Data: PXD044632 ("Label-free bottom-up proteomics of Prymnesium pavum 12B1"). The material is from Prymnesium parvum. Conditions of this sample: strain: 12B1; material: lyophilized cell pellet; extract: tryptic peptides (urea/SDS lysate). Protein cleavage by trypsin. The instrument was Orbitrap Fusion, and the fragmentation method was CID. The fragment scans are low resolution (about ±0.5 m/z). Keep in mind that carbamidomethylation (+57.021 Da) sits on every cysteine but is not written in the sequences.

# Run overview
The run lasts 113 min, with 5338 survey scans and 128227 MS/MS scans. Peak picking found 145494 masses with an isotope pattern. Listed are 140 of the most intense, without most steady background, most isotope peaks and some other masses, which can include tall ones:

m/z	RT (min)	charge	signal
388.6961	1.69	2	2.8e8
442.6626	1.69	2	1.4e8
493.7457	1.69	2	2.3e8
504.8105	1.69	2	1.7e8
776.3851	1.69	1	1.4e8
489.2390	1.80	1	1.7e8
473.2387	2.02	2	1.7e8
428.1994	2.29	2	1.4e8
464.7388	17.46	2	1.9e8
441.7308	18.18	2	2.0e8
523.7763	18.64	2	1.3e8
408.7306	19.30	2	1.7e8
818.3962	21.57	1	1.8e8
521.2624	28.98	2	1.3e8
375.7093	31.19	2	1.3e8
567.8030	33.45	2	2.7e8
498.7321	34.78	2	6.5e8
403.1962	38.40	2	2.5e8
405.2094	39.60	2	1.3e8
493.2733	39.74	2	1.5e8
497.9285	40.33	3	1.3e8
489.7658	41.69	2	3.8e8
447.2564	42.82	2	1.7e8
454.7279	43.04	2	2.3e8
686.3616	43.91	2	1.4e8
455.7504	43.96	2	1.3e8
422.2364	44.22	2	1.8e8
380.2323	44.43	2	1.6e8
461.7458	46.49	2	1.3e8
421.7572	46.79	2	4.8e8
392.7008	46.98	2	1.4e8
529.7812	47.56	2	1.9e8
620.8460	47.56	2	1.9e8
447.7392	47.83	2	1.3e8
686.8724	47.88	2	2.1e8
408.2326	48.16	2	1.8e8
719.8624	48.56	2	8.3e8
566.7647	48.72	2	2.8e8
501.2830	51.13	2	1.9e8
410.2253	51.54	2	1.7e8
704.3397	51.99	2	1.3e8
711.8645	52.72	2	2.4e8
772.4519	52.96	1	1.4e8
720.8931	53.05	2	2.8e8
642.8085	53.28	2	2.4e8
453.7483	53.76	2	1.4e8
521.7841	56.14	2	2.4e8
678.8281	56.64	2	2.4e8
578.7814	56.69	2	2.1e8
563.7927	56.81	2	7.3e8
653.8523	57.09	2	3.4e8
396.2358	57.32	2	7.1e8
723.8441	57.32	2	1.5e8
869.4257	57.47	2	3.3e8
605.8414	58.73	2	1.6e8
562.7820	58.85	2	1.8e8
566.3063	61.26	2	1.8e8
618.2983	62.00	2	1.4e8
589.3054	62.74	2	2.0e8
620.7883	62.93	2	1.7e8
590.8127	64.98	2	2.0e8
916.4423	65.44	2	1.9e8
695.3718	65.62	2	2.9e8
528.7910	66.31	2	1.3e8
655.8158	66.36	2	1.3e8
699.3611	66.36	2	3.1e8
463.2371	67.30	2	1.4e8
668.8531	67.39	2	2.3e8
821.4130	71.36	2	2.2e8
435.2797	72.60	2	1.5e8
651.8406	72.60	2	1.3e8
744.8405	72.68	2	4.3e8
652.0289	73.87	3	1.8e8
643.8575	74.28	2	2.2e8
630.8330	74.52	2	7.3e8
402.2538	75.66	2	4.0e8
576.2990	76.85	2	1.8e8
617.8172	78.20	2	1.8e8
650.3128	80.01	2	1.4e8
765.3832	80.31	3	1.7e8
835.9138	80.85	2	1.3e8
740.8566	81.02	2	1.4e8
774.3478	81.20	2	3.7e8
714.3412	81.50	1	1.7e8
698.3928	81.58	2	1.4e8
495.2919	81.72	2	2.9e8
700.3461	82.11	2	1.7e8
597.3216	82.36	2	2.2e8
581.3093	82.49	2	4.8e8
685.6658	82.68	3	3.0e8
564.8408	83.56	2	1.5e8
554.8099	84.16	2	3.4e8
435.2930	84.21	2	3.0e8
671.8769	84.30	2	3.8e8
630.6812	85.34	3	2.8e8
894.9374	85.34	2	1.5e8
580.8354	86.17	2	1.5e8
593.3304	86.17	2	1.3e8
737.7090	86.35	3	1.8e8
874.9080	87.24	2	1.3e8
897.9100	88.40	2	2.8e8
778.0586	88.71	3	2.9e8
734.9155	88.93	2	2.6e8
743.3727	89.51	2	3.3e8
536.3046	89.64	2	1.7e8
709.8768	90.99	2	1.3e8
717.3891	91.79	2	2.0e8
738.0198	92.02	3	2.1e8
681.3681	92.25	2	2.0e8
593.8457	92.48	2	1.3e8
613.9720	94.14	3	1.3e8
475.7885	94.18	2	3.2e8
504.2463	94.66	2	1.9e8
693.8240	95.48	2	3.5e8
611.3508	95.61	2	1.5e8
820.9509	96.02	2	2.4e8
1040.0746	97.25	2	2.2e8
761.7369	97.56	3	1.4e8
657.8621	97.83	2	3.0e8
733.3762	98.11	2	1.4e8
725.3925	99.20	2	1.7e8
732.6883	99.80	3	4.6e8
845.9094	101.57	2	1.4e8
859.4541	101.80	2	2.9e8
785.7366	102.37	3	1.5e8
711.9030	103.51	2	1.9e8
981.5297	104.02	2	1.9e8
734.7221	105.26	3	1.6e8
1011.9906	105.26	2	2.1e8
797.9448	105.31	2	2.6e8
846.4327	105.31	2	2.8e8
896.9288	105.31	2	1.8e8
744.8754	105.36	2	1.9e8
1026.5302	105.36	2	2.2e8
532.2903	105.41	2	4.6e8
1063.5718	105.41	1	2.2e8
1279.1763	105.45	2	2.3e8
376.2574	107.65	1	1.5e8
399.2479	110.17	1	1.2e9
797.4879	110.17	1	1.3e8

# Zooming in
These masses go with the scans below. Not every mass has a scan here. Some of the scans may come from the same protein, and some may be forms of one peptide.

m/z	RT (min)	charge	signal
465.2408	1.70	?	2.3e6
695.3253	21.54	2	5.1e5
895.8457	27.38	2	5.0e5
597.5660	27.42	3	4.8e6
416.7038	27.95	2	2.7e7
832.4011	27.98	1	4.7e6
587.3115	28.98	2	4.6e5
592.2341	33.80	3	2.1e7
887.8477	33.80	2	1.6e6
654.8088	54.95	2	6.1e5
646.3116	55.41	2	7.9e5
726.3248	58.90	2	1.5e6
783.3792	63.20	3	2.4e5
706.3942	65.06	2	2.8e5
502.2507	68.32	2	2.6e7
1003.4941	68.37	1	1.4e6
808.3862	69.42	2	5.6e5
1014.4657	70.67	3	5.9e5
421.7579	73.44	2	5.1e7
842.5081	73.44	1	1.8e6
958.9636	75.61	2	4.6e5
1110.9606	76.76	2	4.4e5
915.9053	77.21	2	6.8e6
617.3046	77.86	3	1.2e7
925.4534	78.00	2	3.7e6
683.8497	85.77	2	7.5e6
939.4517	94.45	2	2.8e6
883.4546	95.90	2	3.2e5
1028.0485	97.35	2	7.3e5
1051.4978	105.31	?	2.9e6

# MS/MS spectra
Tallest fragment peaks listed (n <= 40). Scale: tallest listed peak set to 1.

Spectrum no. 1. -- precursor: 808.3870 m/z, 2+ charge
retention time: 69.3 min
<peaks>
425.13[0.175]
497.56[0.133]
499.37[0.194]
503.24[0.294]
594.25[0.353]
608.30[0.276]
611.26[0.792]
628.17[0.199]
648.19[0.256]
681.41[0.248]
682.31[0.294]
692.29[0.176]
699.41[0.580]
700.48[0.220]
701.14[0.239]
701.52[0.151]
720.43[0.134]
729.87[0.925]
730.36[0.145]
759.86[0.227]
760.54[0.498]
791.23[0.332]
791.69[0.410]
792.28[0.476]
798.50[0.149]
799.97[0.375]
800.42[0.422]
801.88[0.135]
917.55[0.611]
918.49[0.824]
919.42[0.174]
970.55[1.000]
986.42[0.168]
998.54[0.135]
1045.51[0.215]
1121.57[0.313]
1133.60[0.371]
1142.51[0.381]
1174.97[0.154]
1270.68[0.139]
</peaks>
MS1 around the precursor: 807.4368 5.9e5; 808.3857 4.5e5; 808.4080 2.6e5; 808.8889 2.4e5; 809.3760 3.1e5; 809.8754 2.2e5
Top hit: ASPDLSGAPMASINER (0.90)
Protein: Major facilitator superfamily (MFS) profile domain-containing protein (AB1Y20_009037, A0AB34K3P3)
Matched peaks: b7 (628.17); b8-H2O (681.41); b8 (699.41); b8 iso1 (700.48); y14-H2O++ (720.43); y8 (917.55); b11 (998.54); y10 (1045.51)

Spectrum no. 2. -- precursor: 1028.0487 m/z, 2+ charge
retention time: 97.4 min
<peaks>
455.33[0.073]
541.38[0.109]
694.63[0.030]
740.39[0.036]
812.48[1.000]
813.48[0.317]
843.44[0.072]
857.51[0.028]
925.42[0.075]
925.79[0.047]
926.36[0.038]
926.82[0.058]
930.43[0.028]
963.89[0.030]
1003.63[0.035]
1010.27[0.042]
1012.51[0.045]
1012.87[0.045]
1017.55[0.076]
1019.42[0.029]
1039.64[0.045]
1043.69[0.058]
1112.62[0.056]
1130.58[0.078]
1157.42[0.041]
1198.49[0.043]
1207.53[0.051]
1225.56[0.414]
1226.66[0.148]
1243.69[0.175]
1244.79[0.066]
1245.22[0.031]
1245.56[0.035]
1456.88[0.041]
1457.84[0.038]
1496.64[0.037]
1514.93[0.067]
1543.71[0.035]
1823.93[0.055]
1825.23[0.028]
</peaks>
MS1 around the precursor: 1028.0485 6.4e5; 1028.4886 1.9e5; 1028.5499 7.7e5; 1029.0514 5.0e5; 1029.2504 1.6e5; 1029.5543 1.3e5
Top hit: VSLIVSEEGESLPSSPLVGR (0.90)
Protein: Major facilitator superfamily (MFS) profile domain-containing protein (AB1Y20_009037, A0AB34K3P3)
Matched peaks: y5 (541.38); y8 (812.48); y8 iso1 (813.48); b8 (857.51); y9 (925.42); y10 (1012.51); b10 (1043.69); b11-H2O (1112.62); b11 (1130.58); y12 (1198.49); b12-H2O (1225.56); b12-H2O iso1 (1226.66); b12 (1243.69); b12 iso1 (1244.79); y14 (1456.88); y14 iso1 (1457.84); b15-H2O (1496.64); b15 (1514.93); y15 (1543.71); b18 (1823.93)

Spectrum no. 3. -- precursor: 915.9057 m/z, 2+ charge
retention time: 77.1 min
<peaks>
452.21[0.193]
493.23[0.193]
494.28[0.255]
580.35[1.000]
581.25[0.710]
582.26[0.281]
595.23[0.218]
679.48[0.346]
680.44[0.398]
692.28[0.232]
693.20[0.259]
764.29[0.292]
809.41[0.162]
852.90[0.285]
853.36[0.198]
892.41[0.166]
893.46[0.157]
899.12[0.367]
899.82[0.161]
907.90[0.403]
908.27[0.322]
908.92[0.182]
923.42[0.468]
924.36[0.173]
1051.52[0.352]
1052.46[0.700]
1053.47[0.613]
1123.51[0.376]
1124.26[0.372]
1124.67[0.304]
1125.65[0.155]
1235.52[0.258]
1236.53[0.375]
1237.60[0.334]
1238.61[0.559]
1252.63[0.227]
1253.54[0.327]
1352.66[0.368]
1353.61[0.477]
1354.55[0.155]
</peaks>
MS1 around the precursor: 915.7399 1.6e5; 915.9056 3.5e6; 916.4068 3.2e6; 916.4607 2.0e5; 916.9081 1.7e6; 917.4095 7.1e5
Top hit: AGFGFDNAENEVSSSATK (0.90)
Protein: Choline transporter-like protein (AB1Y20_005572, A0AB34J654)
Matched peaks: a5 (452.21); y5 (493.23); y6 (580.35); b6 (595.23); y7 (679.48); b7-NH3 (692.28); b9-NH3 (892.41); y10 (1051.52); y12 (1236.53); y12 iso1 (1237.60)

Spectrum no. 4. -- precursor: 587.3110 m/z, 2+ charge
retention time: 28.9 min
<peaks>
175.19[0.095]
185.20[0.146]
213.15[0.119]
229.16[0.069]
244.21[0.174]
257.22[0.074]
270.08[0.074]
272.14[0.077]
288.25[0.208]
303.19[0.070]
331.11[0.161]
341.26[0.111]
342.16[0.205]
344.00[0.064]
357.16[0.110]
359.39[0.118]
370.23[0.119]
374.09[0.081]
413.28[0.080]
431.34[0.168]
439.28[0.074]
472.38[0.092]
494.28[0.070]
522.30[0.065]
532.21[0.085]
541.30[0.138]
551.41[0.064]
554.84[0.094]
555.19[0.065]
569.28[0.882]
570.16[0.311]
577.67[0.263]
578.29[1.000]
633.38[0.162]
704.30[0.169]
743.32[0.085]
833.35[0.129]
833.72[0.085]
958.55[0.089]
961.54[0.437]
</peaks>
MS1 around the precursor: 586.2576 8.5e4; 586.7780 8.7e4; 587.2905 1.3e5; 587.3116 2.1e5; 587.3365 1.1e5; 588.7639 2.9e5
Top hit: VIGAEATTGAGAR (0.99)
Protein: Uncharacterized protein (AB1Y20_005065, A0AB34J337)
Matched peaks: y1 (175.19); a2 (185.20); b2 (213.15); y2-NH3 (229.16); b3 (270.08); y3 (303.19); b4 (341.26); y4-NH3 (357.16); y5-H2O (413.28); y5 (431.34); y11-H2O++ (472.38); y6 (532.21); b6 (541.30); p-H2O++ (578.29); y7 (633.38); y8 (704.30); b8 (743.32); y9 (833.35); y11 (961.54)

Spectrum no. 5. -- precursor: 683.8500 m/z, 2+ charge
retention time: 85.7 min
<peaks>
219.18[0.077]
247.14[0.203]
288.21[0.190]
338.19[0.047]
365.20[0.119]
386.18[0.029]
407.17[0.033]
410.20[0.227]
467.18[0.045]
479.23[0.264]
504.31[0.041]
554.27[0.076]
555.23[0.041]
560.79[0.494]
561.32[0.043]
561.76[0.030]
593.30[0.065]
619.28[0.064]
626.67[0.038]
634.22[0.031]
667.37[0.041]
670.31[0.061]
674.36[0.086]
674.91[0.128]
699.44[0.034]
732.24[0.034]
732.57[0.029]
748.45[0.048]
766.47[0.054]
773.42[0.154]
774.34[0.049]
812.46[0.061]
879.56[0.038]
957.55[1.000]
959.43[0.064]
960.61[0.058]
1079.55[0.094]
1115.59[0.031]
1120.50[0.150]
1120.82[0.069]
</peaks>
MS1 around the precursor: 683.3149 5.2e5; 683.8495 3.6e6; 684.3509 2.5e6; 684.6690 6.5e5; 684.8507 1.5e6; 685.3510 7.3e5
Top hit: VFYPQLDTDIR (0.99)
Protein: Choline transporter-like protein (AB1Y20_005572, A0AB34J654)
Matched peaks: a2 (219.18); b2 (247.14); y2 (288.21); y3-NH3 (386.18); b3 (410.20); a4 or y8++ (479.23); y4 (504.31); y9++ (560.79); y5 (619.28); p-H2O++ (674.91); b6 (748.45); y8 (957.55); b9 (1079.55); y9 (1120.50)

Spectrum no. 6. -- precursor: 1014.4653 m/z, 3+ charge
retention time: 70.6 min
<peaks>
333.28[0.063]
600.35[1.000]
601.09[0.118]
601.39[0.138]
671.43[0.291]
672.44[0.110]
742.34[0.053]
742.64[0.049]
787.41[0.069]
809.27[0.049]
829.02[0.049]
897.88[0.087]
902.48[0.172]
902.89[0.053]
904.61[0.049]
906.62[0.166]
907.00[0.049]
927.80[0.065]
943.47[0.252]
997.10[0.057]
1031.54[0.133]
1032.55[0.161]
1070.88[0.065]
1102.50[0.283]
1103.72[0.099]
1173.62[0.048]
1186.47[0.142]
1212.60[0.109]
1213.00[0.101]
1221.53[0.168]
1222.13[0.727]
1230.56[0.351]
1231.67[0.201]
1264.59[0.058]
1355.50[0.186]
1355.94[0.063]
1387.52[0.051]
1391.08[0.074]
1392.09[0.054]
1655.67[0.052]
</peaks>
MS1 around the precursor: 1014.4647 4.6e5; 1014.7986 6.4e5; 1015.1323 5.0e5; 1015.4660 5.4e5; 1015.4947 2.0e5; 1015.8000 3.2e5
Top hit: TLPGADRPACADAAGCAGVGAAECAAPAVASR (0.90)
Protein: Fe2OG dioxygenase domain-containing protein (AB1Y20_020652, A0AB34JU30)
Matched peaks: y3 (333.28); y6 (600.35); y7 (671.43); y7 iso1 (672.44); y8 (742.34); y17++ (809.27); b19-NH3++ or b19-H2O++ (897.88); y9 (902.48); b19++ (906.62); y30+++ (943.47); b22-H2O++ (997.10); y10 (1031.54); y11 (1102.50); y12 (1173.62); b25++ (1186.47); y13-H2O or b26-H2O++ (1212.60); b26++ (1221.53); y13 (1230.56); y13 iso1 (1231.67); b29++ (1355.50); b30++ (1391.08); b17 (1655.67)

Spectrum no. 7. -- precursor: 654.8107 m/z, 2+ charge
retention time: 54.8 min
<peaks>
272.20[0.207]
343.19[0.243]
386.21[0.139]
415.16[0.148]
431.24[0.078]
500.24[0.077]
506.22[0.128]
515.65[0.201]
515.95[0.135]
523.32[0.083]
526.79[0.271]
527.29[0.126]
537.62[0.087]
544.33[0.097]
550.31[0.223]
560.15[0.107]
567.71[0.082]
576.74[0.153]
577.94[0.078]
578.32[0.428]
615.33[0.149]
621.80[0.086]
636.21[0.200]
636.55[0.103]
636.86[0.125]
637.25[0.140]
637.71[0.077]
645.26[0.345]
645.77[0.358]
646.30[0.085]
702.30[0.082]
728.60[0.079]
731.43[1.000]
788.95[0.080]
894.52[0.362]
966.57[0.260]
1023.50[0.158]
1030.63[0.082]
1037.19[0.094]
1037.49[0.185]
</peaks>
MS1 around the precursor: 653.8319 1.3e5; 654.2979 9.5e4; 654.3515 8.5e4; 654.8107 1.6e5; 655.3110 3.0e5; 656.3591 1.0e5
Top hit: GVEEYPQYAPR (0.99)
Protein: Fe2OG dioxygenase domain-containing protein (AB1Y20_020652, A0AB34JU30)
Matched peaks: y2 (272.20); y3 (343.19); b4 (415.16); y4 (506.22); a5 (550.31); y9++ (576.74); b5 (578.32); p-H2O++ (645.77); y6 (731.43); y7 (894.52); b8 (966.57); y8 (1023.50); b9 (1037.49)

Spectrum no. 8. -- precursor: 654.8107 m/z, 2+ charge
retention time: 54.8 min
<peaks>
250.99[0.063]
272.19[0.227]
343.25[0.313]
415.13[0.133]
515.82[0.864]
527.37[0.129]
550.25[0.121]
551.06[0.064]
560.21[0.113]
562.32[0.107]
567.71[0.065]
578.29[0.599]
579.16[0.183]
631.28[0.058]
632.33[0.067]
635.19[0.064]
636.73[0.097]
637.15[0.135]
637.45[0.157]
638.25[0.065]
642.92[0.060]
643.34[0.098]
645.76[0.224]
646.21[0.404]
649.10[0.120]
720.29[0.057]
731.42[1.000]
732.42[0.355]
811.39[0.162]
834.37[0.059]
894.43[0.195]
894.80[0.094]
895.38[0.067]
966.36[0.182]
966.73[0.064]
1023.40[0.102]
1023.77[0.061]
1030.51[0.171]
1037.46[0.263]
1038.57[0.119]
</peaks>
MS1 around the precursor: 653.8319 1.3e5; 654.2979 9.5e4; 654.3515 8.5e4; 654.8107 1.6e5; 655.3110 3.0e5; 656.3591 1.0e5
Same precursor as scan 7 and at about the same time. Recurring here: scan 7's b5, b8, b9, y2, y3, y6, y7 and y8.
Top hit: GVEEYPQYAPR (0.99)
Protein: Fe2OG dioxygenase domain-containing protein (AB1Y20_020652, A0AB34JU30)
Matched peaks: y2 (272.19); y3 (343.25); b4 (415.13); a5 (550.25); b5-H2O (560.21); b5 (578.29); b5 iso1 (579.16); p-H2O++ (646.21); y6 (731.42); y6 iso1 (732.42); y7 (894.43); b8 (966.36); y8 (1023.40); b9 (1037.46); b9 iso1 (1038.57)

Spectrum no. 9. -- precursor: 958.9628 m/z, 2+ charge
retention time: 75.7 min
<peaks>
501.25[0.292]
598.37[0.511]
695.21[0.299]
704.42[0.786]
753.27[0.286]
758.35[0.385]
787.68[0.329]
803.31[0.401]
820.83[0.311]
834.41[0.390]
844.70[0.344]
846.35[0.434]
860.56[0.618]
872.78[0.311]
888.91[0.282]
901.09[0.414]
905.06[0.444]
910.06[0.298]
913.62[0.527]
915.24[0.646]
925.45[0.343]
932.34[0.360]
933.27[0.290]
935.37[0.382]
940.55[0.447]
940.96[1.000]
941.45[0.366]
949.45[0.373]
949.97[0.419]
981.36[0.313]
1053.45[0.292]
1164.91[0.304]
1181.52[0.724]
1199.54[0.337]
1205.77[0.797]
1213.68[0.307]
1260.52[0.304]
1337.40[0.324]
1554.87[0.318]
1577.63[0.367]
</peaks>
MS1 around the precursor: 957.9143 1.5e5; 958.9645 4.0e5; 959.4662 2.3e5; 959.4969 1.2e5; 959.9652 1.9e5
Top hit: NPQCLVCGQGVVLETSR (0.90)
Protein: NEDD8-activating enzyme E1 catalytic subunit (AB1Y20_016053, A0AB34JZN1)
Matched peaks: b6-NH3 (695.21); y6 (704.42); y7 (803.31); y8 (860.56); p-H2O++ (949.97); y11 (1205.77); b11 (1213.68); b14 (1554.87); y14 (1577.63)

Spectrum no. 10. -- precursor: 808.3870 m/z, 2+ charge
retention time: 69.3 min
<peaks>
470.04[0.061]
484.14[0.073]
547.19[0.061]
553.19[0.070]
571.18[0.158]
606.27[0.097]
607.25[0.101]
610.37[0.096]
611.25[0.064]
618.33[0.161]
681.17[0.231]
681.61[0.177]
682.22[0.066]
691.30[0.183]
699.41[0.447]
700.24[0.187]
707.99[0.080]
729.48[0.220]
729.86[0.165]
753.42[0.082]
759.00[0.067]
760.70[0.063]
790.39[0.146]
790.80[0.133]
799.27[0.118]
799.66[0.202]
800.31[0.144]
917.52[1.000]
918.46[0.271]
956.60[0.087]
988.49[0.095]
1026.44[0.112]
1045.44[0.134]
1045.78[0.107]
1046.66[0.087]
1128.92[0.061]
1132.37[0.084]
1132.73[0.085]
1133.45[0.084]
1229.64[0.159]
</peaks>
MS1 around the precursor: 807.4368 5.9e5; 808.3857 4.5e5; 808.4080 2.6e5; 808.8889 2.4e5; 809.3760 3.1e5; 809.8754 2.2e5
Same precursor as scan 1 and at about the same time. Recurring here: scan 1's b8, y8 and y10.
Top hit: ASPDLSGAPMASINER (0.90)
Protein: Major facilitator superfamily (MFS) profile domain-containing protein (AB1Y20_009037, A0AB34K3P3)
Matched peaks: b5 (484.14); b6-H2O (553.19); b6 (571.18); b7-H2O (610.37); y5 (618.33); y13++ or b8-H2O (681.17); b8 (699.41); b8 iso1 (700.24); y14++ (729.48); p-H2O++ (799.66); y8 (917.52); y8 iso1 (918.46); y9 (988.49); y10 (1045.44); y11 (1132.73)

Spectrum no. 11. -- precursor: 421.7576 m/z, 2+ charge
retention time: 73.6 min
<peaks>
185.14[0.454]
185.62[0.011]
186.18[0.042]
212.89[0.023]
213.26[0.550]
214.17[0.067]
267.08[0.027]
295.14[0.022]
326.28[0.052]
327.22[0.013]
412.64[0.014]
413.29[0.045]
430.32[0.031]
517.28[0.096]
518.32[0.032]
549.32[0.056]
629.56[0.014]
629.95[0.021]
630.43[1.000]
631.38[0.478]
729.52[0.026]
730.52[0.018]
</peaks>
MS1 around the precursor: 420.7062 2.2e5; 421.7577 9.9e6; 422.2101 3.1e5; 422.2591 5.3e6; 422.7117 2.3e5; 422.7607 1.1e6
Top hit: IVLSPWK (0.99)
Protein: plastoquinol--plastocyanin reductase (AB1Y20_010251, A0AB34K3G1)
Matched peaks: a2 (185.14); b2 (213.26); b3 (326.28); y3 (430.32); y4 (517.28); y4 iso1 (518.32); y5 (630.43); y5 iso1 (631.38); y6 (729.52)

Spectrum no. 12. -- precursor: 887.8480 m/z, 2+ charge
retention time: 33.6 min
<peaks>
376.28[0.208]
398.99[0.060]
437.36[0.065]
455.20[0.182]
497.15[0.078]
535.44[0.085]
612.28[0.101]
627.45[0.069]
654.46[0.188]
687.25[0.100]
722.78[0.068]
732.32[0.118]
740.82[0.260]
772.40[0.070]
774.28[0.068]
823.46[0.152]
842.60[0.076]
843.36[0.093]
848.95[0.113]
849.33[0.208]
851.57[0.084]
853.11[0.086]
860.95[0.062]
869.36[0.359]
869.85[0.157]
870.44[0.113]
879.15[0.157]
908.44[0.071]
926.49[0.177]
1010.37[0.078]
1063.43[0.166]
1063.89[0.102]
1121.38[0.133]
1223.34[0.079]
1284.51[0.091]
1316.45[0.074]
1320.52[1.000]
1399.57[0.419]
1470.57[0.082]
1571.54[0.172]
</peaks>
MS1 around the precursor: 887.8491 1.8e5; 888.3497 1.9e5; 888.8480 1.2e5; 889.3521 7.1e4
Top hit: YMCPCHGSQYDATGK (0.99)
Protein: plastoquinol--plastocyanin reductase (AB1Y20_010251, A0AB34K3G1)
Matched peaks: y4 (376.28); b3-H2O (437.36); b3 (455.20); b8++ (497.15); y11++ (612.28); y6 (654.46); y13++ (740.82); b6 (849.33); y8-H2O (851.57); y8 (869.36); p-H2O++ (879.15); y9-H2O (908.44); y9 (926.49); y10 (1063.43); b9 (1121.38); y11 (1223.34); b10 (1284.51); y12 (1320.52); b11 (1399.57); b12 (1470.57); b13 (1571.54)

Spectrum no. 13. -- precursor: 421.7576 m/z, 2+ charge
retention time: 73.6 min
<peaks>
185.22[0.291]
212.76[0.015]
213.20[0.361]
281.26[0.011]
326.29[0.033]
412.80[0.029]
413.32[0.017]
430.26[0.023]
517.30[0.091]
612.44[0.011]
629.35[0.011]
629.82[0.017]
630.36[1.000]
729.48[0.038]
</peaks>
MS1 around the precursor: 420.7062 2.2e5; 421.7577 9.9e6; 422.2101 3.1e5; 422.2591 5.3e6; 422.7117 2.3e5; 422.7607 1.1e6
The same precursor as scan 11 and at about the same time. Shared peaks include scan 11's b2, b3, y3, y4, y5 and y6.
Top hit: IVLSPWK (0.99)
Protein: plastoquinol--plastocyanin reductase (AB1Y20_010251, A0AB34K3G1)
Matched peaks: a2 (185.22); b2 (213.20); b3 (326.29); p-H2O++ (412.80); y3 (430.26); y4 (517.30); y5 (630.36); y6 (729.48)

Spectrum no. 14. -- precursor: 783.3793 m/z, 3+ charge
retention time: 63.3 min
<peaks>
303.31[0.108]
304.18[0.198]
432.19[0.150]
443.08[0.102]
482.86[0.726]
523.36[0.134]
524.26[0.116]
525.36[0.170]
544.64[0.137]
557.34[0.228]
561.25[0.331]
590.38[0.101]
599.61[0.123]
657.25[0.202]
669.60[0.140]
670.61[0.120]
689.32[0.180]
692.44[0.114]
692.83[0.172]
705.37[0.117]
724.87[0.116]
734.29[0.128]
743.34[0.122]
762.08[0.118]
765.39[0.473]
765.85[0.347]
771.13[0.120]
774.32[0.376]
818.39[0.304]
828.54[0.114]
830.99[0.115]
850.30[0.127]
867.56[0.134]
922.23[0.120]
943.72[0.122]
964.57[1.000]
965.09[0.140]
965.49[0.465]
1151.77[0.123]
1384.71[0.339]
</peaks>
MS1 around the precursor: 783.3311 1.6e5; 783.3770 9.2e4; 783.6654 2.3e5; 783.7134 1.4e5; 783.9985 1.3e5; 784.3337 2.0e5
Top hit: GAVEAEGEAGAGGAADAPPPAEAAAIK (0.60)
Protein: SAP domain-containing protein (AB1Y20_012799, A0AB34IMG4), if the peptide is right
Matched peaks: y10++ (482.86); b6 (557.34); b16++ (657.25); b17++ (692.83); b8 (743.34); y9 (867.56); y10 (964.57); b23-H2O++ (965.09); b17 (1384.71)

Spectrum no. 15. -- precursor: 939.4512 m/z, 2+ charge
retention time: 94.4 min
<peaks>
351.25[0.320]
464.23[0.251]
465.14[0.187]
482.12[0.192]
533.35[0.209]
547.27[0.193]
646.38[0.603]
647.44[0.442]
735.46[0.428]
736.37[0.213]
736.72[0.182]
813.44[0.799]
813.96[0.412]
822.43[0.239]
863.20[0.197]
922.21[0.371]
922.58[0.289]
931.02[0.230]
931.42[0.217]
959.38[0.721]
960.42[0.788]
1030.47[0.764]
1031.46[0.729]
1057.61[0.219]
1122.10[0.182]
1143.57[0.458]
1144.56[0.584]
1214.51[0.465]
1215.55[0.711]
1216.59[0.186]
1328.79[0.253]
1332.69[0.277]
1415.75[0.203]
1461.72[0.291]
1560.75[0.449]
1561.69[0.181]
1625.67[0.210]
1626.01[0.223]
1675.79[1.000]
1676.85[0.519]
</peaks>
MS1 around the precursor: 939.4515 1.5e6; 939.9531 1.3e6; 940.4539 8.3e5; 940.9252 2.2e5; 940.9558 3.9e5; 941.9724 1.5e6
Top hit: (+27.99)-GPAPLSLALAHCDEVDGK (0.90)
Protein: plastoquinol--plastocyanin reductase (AB1Y20_010251, A0AB34K3G1)
Matched peaks: b4 (351.25); b5 (464.23); b6-H2O (533.35); y5 (547.27); b7-H2O (646.38); b8 (735.46); b8 iso1 (736.37); y7 (822.43); p-NH3++ (931.42); y8 (959.38); y9 (1030.47); y10 (1143.57); y11 (1214.51)

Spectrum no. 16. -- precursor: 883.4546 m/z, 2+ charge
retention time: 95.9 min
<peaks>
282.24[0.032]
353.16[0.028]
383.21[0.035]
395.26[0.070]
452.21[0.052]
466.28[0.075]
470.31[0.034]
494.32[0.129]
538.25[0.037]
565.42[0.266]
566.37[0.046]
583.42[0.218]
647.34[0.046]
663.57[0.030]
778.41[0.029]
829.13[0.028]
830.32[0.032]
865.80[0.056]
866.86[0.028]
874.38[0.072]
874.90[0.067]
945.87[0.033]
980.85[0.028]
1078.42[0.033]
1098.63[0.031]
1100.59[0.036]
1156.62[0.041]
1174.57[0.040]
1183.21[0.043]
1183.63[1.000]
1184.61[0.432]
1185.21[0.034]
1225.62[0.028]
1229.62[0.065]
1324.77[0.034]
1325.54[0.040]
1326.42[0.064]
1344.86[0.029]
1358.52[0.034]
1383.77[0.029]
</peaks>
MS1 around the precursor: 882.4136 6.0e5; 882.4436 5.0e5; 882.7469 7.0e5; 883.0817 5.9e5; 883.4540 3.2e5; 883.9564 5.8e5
Top hit: VLVASIPEFSQADAYR (0.60)
Protein: Adaptor protein ClpS core domain-containing protein (AB1Y20_001082, A0AB34K782), if the peptide is right
Matched peaks: b4 (383.21); b5-H2O (452.21); b5 (470.31); b6-H2O (565.42); b6-H2O iso1 (566.37); b6 (583.42); y10 (1183.63); y10 iso1 (1184.61); b12-NH3 (1225.62); y12 (1383.77)

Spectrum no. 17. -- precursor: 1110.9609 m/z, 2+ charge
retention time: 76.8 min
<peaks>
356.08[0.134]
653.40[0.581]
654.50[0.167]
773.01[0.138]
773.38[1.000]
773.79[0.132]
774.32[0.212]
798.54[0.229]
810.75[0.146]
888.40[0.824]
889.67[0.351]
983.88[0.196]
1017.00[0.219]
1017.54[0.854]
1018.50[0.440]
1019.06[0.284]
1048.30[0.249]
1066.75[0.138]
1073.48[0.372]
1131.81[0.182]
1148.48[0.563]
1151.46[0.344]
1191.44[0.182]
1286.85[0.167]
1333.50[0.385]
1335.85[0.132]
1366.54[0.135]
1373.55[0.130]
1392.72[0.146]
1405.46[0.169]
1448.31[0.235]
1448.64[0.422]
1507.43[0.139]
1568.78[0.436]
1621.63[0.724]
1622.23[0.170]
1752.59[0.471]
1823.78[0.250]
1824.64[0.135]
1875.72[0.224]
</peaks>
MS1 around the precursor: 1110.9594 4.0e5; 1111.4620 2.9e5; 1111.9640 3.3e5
Top hit: AALAAAMNDDEMEDPEEAEAK (0.99)
Protein: OBG-type G domain-containing protein (AB1Y20_019055, A0AB34JU22)
Matched peaks: y7 (773.38); y8 (888.40); y18++ (983.88); y9 (1017.54); y9 iso1 (1018.50); y20-H2O++ (1066.75); b11 (1073.48); y10 (1148.48); b13 (1333.50); y12 (1392.72); b14 (1448.64); y13 (1507.43); y14 (1621.63); y15 (1752.59); y16 (1823.78); y16 iso1 (1824.64)

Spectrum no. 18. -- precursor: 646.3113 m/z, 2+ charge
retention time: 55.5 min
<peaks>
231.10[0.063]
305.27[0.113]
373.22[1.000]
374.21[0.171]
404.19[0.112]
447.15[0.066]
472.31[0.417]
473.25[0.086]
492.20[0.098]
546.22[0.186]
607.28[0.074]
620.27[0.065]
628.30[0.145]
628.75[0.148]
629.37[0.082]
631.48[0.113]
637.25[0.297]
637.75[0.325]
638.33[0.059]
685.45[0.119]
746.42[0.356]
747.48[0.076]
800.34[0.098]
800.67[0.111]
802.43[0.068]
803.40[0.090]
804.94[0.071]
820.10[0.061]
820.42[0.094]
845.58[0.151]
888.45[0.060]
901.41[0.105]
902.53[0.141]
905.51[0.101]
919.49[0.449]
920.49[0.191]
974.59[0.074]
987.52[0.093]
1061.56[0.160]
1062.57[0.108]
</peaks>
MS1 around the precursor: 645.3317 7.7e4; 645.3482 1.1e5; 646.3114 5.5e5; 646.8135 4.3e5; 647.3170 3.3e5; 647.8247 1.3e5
Top hit: ADMEVDGAVVGTK (0.99)
Protein: OBG-type G domain-containing protein (AB1Y20_019055, A0AB34JU22)
Matched peaks: y2-NH3 (231.10); y3 (305.27); y4 (404.19); b4 (447.15); b5 (546.22); y7 (631.48); p-H2O++ (637.75); y8 (746.42); y8 iso1 (747.48); y9 (845.58); b9 (888.45); y10 (974.59); b10 (987.52)

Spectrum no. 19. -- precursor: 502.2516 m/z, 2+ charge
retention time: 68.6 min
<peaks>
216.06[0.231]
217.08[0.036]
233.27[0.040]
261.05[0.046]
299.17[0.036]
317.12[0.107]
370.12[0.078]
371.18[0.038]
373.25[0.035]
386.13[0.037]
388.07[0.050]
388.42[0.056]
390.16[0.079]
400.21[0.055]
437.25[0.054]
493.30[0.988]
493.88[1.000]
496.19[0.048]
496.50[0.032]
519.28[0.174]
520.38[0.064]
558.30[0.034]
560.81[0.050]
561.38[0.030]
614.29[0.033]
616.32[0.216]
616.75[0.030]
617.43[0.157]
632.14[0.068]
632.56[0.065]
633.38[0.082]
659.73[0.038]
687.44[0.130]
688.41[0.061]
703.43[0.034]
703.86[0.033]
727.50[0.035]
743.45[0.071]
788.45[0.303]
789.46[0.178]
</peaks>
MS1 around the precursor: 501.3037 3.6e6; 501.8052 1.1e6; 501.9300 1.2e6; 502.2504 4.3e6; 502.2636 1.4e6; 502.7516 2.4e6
Top hit: TNTAPWWK (0.98)
Protein: plastoquinol--plastocyanin reductase (AB1Y20_010251, A0AB34K3G1)
Matched peaks: b2 (216.06); b3-H2O (299.17); b3 (317.12); b4-H2O (370.12); p-H2O++ (493.30); y3 (519.28); y3 iso1 (520.38); y4 (616.32); y5 (687.44); y5 iso1 (688.41); y6 (788.45); y6 iso1 (789.46)

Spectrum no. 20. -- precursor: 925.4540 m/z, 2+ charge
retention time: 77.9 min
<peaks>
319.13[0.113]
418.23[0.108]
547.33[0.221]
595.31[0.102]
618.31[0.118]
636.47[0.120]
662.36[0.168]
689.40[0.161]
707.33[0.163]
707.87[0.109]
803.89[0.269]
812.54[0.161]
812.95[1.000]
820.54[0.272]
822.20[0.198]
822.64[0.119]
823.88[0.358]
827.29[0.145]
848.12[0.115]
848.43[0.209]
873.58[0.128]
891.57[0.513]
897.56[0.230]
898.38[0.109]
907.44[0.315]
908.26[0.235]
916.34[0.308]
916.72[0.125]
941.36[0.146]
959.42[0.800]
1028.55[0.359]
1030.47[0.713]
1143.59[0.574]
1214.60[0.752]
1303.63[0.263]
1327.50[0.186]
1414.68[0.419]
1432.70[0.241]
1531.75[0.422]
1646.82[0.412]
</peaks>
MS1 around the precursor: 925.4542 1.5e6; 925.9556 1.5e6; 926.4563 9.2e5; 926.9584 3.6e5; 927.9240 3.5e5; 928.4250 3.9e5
Compared with scan 15, this peptide measures about 27.99 Da lighter. Recurring here: that scan's y5, y7, y8, y9, y10 and y11. Shifted by that mass: scan 15's b8 to 707.33.
Top hit: GPAPLSLALAHCDEVDGK (0.99)
Protein: plastoquinol--plastocyanin reductase (AB1Y20_010251, A0AB34K3G1)
Matched peaks: y3 (319.13); y4 or b5-H2O (418.23); y5 (547.33); b7-H2O (618.31); b7 (636.47); y6 (662.36); b8-H2O (689.40); b8 (707.33); y13++ (707.87); y15-H2O++ (803.89); y15++ (812.95); b9 (820.54); y7 (822.20); b16++ (823.88); y16++ (848.43); b10-H2O (873.58); b10 (891.57); p-H2O++ (916.34); y8-H2O (941.36); y8 (959.42); b11 (1028.55); y9 (1030.47); y10 (1143.59); y11 (1214.60); b13 (1303.63); y13 (1414.68); b14 (1432.70); b15 (1531.75); b16 (1646.82)

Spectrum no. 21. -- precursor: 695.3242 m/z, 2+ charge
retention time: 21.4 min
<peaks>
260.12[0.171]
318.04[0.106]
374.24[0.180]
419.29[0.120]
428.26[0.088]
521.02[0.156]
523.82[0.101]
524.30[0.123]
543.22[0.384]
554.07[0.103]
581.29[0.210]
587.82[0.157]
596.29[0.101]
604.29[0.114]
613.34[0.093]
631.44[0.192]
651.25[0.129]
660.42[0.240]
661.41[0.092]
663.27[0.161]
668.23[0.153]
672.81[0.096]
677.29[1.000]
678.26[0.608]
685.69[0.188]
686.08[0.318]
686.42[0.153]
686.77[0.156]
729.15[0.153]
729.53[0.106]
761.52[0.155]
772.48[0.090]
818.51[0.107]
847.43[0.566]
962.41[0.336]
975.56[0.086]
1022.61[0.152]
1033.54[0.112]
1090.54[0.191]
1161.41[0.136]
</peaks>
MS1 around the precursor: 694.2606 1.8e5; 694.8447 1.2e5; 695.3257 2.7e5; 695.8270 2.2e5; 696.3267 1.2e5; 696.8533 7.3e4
Top hit: VEAGADPSNATTEK (0.90)
Protein: Uncharacterized protein (AB1Y20_002029, A0AB34JA16)
Matched peaks: b5 (428.26); b6 (543.22); y12++ (581.29); y6 (663.27); p-H2O++ (686.08); y8 (847.43); y9 (962.41); y10 (1033.54); y11 (1090.54); y12 (1161.41)

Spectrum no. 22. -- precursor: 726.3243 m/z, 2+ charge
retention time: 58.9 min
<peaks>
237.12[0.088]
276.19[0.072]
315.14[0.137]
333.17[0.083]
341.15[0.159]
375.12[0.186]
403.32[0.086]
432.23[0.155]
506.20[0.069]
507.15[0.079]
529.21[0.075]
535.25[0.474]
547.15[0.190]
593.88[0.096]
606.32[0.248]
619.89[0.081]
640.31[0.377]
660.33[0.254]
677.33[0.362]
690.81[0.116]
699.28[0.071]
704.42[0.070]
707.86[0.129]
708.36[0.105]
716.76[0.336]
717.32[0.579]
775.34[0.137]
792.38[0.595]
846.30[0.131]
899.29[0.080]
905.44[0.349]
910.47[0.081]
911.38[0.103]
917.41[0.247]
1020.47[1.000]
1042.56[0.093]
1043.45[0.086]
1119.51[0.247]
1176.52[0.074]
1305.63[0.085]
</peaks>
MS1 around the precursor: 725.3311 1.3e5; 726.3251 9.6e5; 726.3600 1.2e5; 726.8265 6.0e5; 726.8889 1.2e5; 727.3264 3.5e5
Top hit: ATCVDLDAACVEK (0.99)
Protein: Fe2OG dioxygenase domain-containing protein (AB1Y20_020652, A0AB34JU30)
Matched peaks: y2 (276.19); b3-H2O (315.14); b3 (333.17); y3 (375.12); b4 (432.23); b5-H2O (529.21); y4 (535.25); b5 (547.15); y5 (606.32); y11++ (640.31); b6 (660.33); y6 (677.33); y12++ (690.81); p-H2O++ (717.32); b7 (775.34); y7 (792.38); b8 (846.30); b9-H2O (899.29); y8 (905.44); b9 (917.41); y9 (1020.47); y10 (1119.51); b11 (1176.52); b12 (1305.63)

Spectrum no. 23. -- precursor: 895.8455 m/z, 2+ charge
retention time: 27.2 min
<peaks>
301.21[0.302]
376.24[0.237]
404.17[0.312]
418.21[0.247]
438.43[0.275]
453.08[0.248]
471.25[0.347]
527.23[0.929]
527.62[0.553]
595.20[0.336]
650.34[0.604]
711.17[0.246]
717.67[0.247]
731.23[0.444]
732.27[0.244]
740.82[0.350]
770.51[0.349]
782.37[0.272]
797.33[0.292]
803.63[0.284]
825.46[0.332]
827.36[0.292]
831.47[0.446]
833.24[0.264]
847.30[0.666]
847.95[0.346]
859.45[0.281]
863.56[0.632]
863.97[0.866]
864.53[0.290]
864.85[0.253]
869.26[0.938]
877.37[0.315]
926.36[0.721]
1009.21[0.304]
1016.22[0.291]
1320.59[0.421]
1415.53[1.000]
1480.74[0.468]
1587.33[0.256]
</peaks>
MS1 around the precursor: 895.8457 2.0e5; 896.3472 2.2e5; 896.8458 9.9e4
Against scan 12, this peptide measures about 16.00 Da heavier. The peaks in common include that scan's y4, y8, y9, y12 and y13++. Moved by the same mass: that scan's b3 to 471.25, b11 to 1415.53, b13 to 1587.33.
Top hit: YM(+15.99)CPCHGSQYDATGK (0.99)
Protein: plastoquinol--plastocyanin reductase (AB1Y20_010251, A0AB34K3G1)
Matched peaks: y4 (376.24); b3-H2O (453.08); b3 (471.25); b5-NH3 (711.17); y13++ (740.82); y7 (782.37); b6-H2O (847.30); y8 (869.26); y9 (926.36); b8 (1009.21); y12 (1320.59); b11 (1415.53); y13 (1480.74); b13 (1587.33)

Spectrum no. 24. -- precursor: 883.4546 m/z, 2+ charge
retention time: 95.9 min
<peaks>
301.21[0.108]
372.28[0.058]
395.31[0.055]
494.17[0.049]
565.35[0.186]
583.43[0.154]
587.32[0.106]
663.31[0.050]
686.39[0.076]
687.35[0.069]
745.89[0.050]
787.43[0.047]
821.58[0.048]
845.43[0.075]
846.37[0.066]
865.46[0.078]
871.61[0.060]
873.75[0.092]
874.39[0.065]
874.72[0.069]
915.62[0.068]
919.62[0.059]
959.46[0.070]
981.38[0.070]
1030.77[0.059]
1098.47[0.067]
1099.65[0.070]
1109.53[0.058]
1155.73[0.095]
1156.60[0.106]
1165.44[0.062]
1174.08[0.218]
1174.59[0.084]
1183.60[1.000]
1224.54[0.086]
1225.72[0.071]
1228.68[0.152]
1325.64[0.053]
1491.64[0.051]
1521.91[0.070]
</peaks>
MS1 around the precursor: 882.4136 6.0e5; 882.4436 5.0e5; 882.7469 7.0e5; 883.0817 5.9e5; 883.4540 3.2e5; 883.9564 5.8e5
Top hit: VLVASIPEFSQADAYR (0.60)
Protein: Adaptor protein ClpS core domain-containing protein (AB1Y20_001082, A0AB34K782), if the peptide is right
Matched peaks: b6-H2O (565.35); b6 (583.43); p-H2O++ (874.39); y10-H2O (1165.44); y10 (1183.60); b12-H2O (1224.54)

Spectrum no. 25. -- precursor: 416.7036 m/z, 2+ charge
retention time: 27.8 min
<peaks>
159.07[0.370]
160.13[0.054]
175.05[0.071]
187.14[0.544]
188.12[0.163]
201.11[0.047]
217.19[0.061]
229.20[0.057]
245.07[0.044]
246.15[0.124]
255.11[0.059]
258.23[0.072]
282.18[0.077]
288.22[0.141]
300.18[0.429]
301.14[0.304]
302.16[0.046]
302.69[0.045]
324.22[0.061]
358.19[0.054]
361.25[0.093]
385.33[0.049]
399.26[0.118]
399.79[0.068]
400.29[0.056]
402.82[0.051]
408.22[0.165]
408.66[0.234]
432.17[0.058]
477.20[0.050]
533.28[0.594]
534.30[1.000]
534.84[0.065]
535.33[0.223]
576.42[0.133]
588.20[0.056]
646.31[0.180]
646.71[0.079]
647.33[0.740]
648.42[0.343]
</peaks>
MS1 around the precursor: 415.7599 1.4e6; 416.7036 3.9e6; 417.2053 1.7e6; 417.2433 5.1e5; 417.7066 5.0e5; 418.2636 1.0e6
Top hit: DALGDDVK (0.95)
Protein: plastoquinol--plastocyanin reductase (AB1Y20_010251, A0AB34K3G1)
Matched peaks: a2 (159.07); b2 (187.14); y2-NH3 (229.20); y2 (246.15); b3-H2O (282.18); b3 (300.18); y3 (361.25); y5 (533.28); y6 (646.31)

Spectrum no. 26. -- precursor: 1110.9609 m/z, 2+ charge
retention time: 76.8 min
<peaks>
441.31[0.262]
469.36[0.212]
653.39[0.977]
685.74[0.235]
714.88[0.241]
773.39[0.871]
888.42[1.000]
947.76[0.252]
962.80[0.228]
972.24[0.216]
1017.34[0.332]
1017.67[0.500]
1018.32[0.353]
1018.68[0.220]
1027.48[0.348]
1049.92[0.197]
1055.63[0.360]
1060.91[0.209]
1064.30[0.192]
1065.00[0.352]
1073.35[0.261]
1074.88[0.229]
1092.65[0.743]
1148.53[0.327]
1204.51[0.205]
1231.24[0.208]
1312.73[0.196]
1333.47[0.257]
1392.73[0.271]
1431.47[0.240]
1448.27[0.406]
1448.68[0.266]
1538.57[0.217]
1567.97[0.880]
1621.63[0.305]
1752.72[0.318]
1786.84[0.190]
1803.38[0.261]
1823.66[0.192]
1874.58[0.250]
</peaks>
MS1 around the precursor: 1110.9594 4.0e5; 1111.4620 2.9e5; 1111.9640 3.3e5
The same precursor as scan 17 and at about the same time. The peaks in common include scan 17's y7, y8, y9, y10, y12, y14, y15 and y16.
Top hit: AALAAAMNDDEMEDPEEAEAK (0.99)
Protein: OBG-type G domain-containing protein (AB1Y20_019055, A0AB34JU22)
Matched peaks: a6 (441.31); b6 (469.36); y7 (773.39); y8 (888.42); y17++ (947.76); y9 (1017.67); b11 (1073.35); y10 (1148.53); b12 (1204.51); b13 (1333.47); y12 (1392.73); b14-NH3 (1431.47); b14 (1448.68); y14 (1621.63); y15 (1752.72); b17-NH3 (1786.84); y16 (1823.66); b18 (1874.58)

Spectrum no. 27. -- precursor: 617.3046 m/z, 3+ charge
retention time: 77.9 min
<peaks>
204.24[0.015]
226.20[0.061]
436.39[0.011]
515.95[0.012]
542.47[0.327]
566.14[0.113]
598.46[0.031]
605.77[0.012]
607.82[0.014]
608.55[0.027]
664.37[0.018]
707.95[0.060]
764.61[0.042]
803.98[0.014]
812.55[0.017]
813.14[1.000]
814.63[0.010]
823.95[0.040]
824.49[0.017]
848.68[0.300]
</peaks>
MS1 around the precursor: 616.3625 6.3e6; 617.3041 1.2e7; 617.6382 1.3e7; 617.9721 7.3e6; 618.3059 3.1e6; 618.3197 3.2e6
Same neutral mass as scan 20, at another charge and at about the same time. Shared peaks include that scan's b16++, y15++ and y16++.
Top hit: GPAPLSLALAHCDEVDGK (0.90)
Protein: plastoquinol--plastocyanin reductase (AB1Y20_010251, A0AB34K3G1)
Matched peaks: b3 (226.20); y15+++ (542.47); y16+++ (566.14); y17+++ (598.46); y14++ (764.61); y15++ (813.14); b16++ (823.95); y16++ (848.68)

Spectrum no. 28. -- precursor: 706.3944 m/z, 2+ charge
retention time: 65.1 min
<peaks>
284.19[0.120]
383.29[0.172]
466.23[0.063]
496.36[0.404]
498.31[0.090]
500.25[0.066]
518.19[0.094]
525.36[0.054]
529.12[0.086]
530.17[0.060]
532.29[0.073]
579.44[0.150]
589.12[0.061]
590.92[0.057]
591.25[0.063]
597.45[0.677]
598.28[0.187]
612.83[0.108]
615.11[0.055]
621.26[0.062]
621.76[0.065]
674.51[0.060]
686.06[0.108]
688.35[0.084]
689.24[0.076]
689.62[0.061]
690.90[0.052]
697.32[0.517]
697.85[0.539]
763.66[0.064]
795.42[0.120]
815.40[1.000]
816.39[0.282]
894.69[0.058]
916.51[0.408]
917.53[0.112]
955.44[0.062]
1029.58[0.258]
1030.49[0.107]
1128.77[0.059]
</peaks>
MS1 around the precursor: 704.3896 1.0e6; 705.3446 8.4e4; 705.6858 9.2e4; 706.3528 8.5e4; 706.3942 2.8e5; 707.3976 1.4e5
Top hit: AVIVLTPEAGGAASR (0.99)
Protein: Uncharacterized protein (AB1Y20_005065, A0AB34J337)
Matched peaks: b3 (284.19); b4 (383.29); b5 (496.36); y6-H2O (500.25); y6 (518.19); b6-H2O (579.44); b6 (597.45); b6 iso1 (598.28); p-H2O++ (697.85); y9 (815.40); y9 iso1 (816.39); b9 (894.69); y10 (916.51); y10 iso1 (917.53); y11 (1029.58); y11 iso1 (1030.49)

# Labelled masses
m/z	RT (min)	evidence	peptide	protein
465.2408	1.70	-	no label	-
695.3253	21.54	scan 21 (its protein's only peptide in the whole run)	VEAGADPSNATTEK	Uncharacterized protein (A0AB34JA16) (rests on one peptide)
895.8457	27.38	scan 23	YM(+15.99)CPCHGSQYDATGK	plastoquinol--plastocyanin reductase (A0AB34K3G1)
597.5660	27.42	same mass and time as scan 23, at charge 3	YM(+15.99)CPCHGSQYDATGK	plastoquinol--plastocyanin reductase (A0AB34K3G1)
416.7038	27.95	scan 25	DALGDDVK	plastoquinol--plastocyanin reductase (A0AB34K3G1)
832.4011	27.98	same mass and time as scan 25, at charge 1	DALGDDVK	plastoquinol--plastocyanin reductase (A0AB34K3G1)
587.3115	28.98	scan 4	VIGAEATTGAGAR	Uncharacterized protein (A0AB34J337)
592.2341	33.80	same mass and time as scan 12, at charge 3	YMCPCHGSQYDATGK	plastoquinol--plastocyanin reductase (A0AB34K3G1)
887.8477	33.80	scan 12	YMCPCHGSQYDATGK	plastoquinol--plastocyanin reductase (A0AB34K3G1)
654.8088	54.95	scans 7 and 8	GVEEYPQYAPR	Fe2OG dioxygenase domain-containing protein (A0AB34JU30)
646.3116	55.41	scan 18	ADMEVDGAVVGTK	OBG-type G domain-containing protein (A0AB34JU22)
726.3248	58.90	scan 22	ATCVDLDAACVEK	Fe2OG dioxygenase domain-containing protein (A0AB34JU30)
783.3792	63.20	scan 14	GAVEAEGEAGAGGAADAPPPAEAAAIK (uncertain)	SAP domain-containing protein (A0AB34IMG4), if the peptide is right
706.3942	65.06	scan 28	AVIVLTPEAGGAASR	Uncharacterized protein (A0AB34J337)
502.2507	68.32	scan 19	TNTAPWWK	plastoquinol--plastocyanin reductase (A0AB34K3G1)
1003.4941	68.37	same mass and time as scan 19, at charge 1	TNTAPWWK	plastoquinol--plastocyanin reductase (A0AB34K3G1)
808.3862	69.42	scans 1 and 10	ASPDLSGAPMASINER	Major facilitator superfamily (MFS) profile domain-containing protein (A0AB34K3P3)
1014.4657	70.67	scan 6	TLPGADRPACADAAGCAGVGAAECAAPAVASR	Fe2OG dioxygenase domain-containing protein (A0AB34JU30)
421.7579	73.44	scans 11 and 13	IVLSPWK	plastoquinol--plastocyanin reductase (A0AB34K3G1)
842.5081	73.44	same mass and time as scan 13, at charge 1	IVLSPWK	plastoquinol--plastocyanin reductase (A0AB34K3G1)
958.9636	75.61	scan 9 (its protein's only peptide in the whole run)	NPQCLVCGQGVVLETSR	NEDD8-activating enzyme E1 catalytic subunit (A0AB34JZN1) (rests on one peptide)
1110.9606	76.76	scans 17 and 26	AALAAAMNDDEMEDPEEAEAK	OBG-type G domain-containing protein (A0AB34JU22)
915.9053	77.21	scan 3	AGFGFDNAENEVSSSATK	Choline transporter-like protein (A0AB34J654)
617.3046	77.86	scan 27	GPAPLSLALAHCDEVDGK	plastoquinol--plastocyanin reductase (A0AB34K3G1)
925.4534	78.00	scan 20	GPAPLSLALAHCDEVDGK	plastoquinol--plastocyanin reductase (A0AB34K3G1)
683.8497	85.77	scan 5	VFYPQLDTDIR	Choline transporter-like protein (A0AB34J654)
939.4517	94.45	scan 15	(+27.99)-GPAPLSLALAHCDEVDGK	plastoquinol--plastocyanin reductase (A0AB34K3G1)
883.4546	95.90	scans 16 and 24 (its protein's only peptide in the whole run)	VLVASIPEFSQADAYR (uncertain)	Adaptor protein ClpS core domain-containing protein (A0AB34K782), if the peptide is right (rests on one peptide)
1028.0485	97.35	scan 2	VSLIVSEEGESLPSSPLVGR	Major facilitator superfamily (MFS) profile domain-containing protein (A0AB34K3P3)
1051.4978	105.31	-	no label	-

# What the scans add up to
- Scans 1, 2 and 10: 2 peptides of Major facilitator superfamily (MFS) profile domain-containing protein (AB1Y20_009037, A0AB34K3P3). These scans cover residues 266-285 and 327-342 of its 561 residues.
- Scans 3 and 5: 2 peptides of Choline transporter-like protein (AB1Y20_005572, A0AB34J654). These scans cover residues 80-90 and 706-723 of its 743 residues.
- Scans 4 and 28: 2 peptides of Uncharacterized protein (AB1Y20_005065, A0AB34J337). These scans cover residues 1484-1498 and 1735-1747 of its 4525 residues.
- Scans 6, 7, 8 and 22: 3 peptides of Fe2OG dioxygenase domain-containing protein (AB1Y20_020652, A0AB34JU30). These scans cover residues 75-106, 114-126 and 177-187 of its 417 residues.
- Scans 11, 12, 13, 15, 19, 20, 23, 25 and 27: 5 peptides of plastoquinol--plastocyanin reductase (AB1Y20_010251, A0AB34K3G1). These scans cover residues 94-101, 160-174, 178-202 and 208-215 of its 215 residues.
- Scans 17, 18 and 26: 2 peptides of OBG-type G domain-containing protein (AB1Y20_019055, A0AB34JU22). These scans cover residues 317-337 and 414-426 of its 512 residues.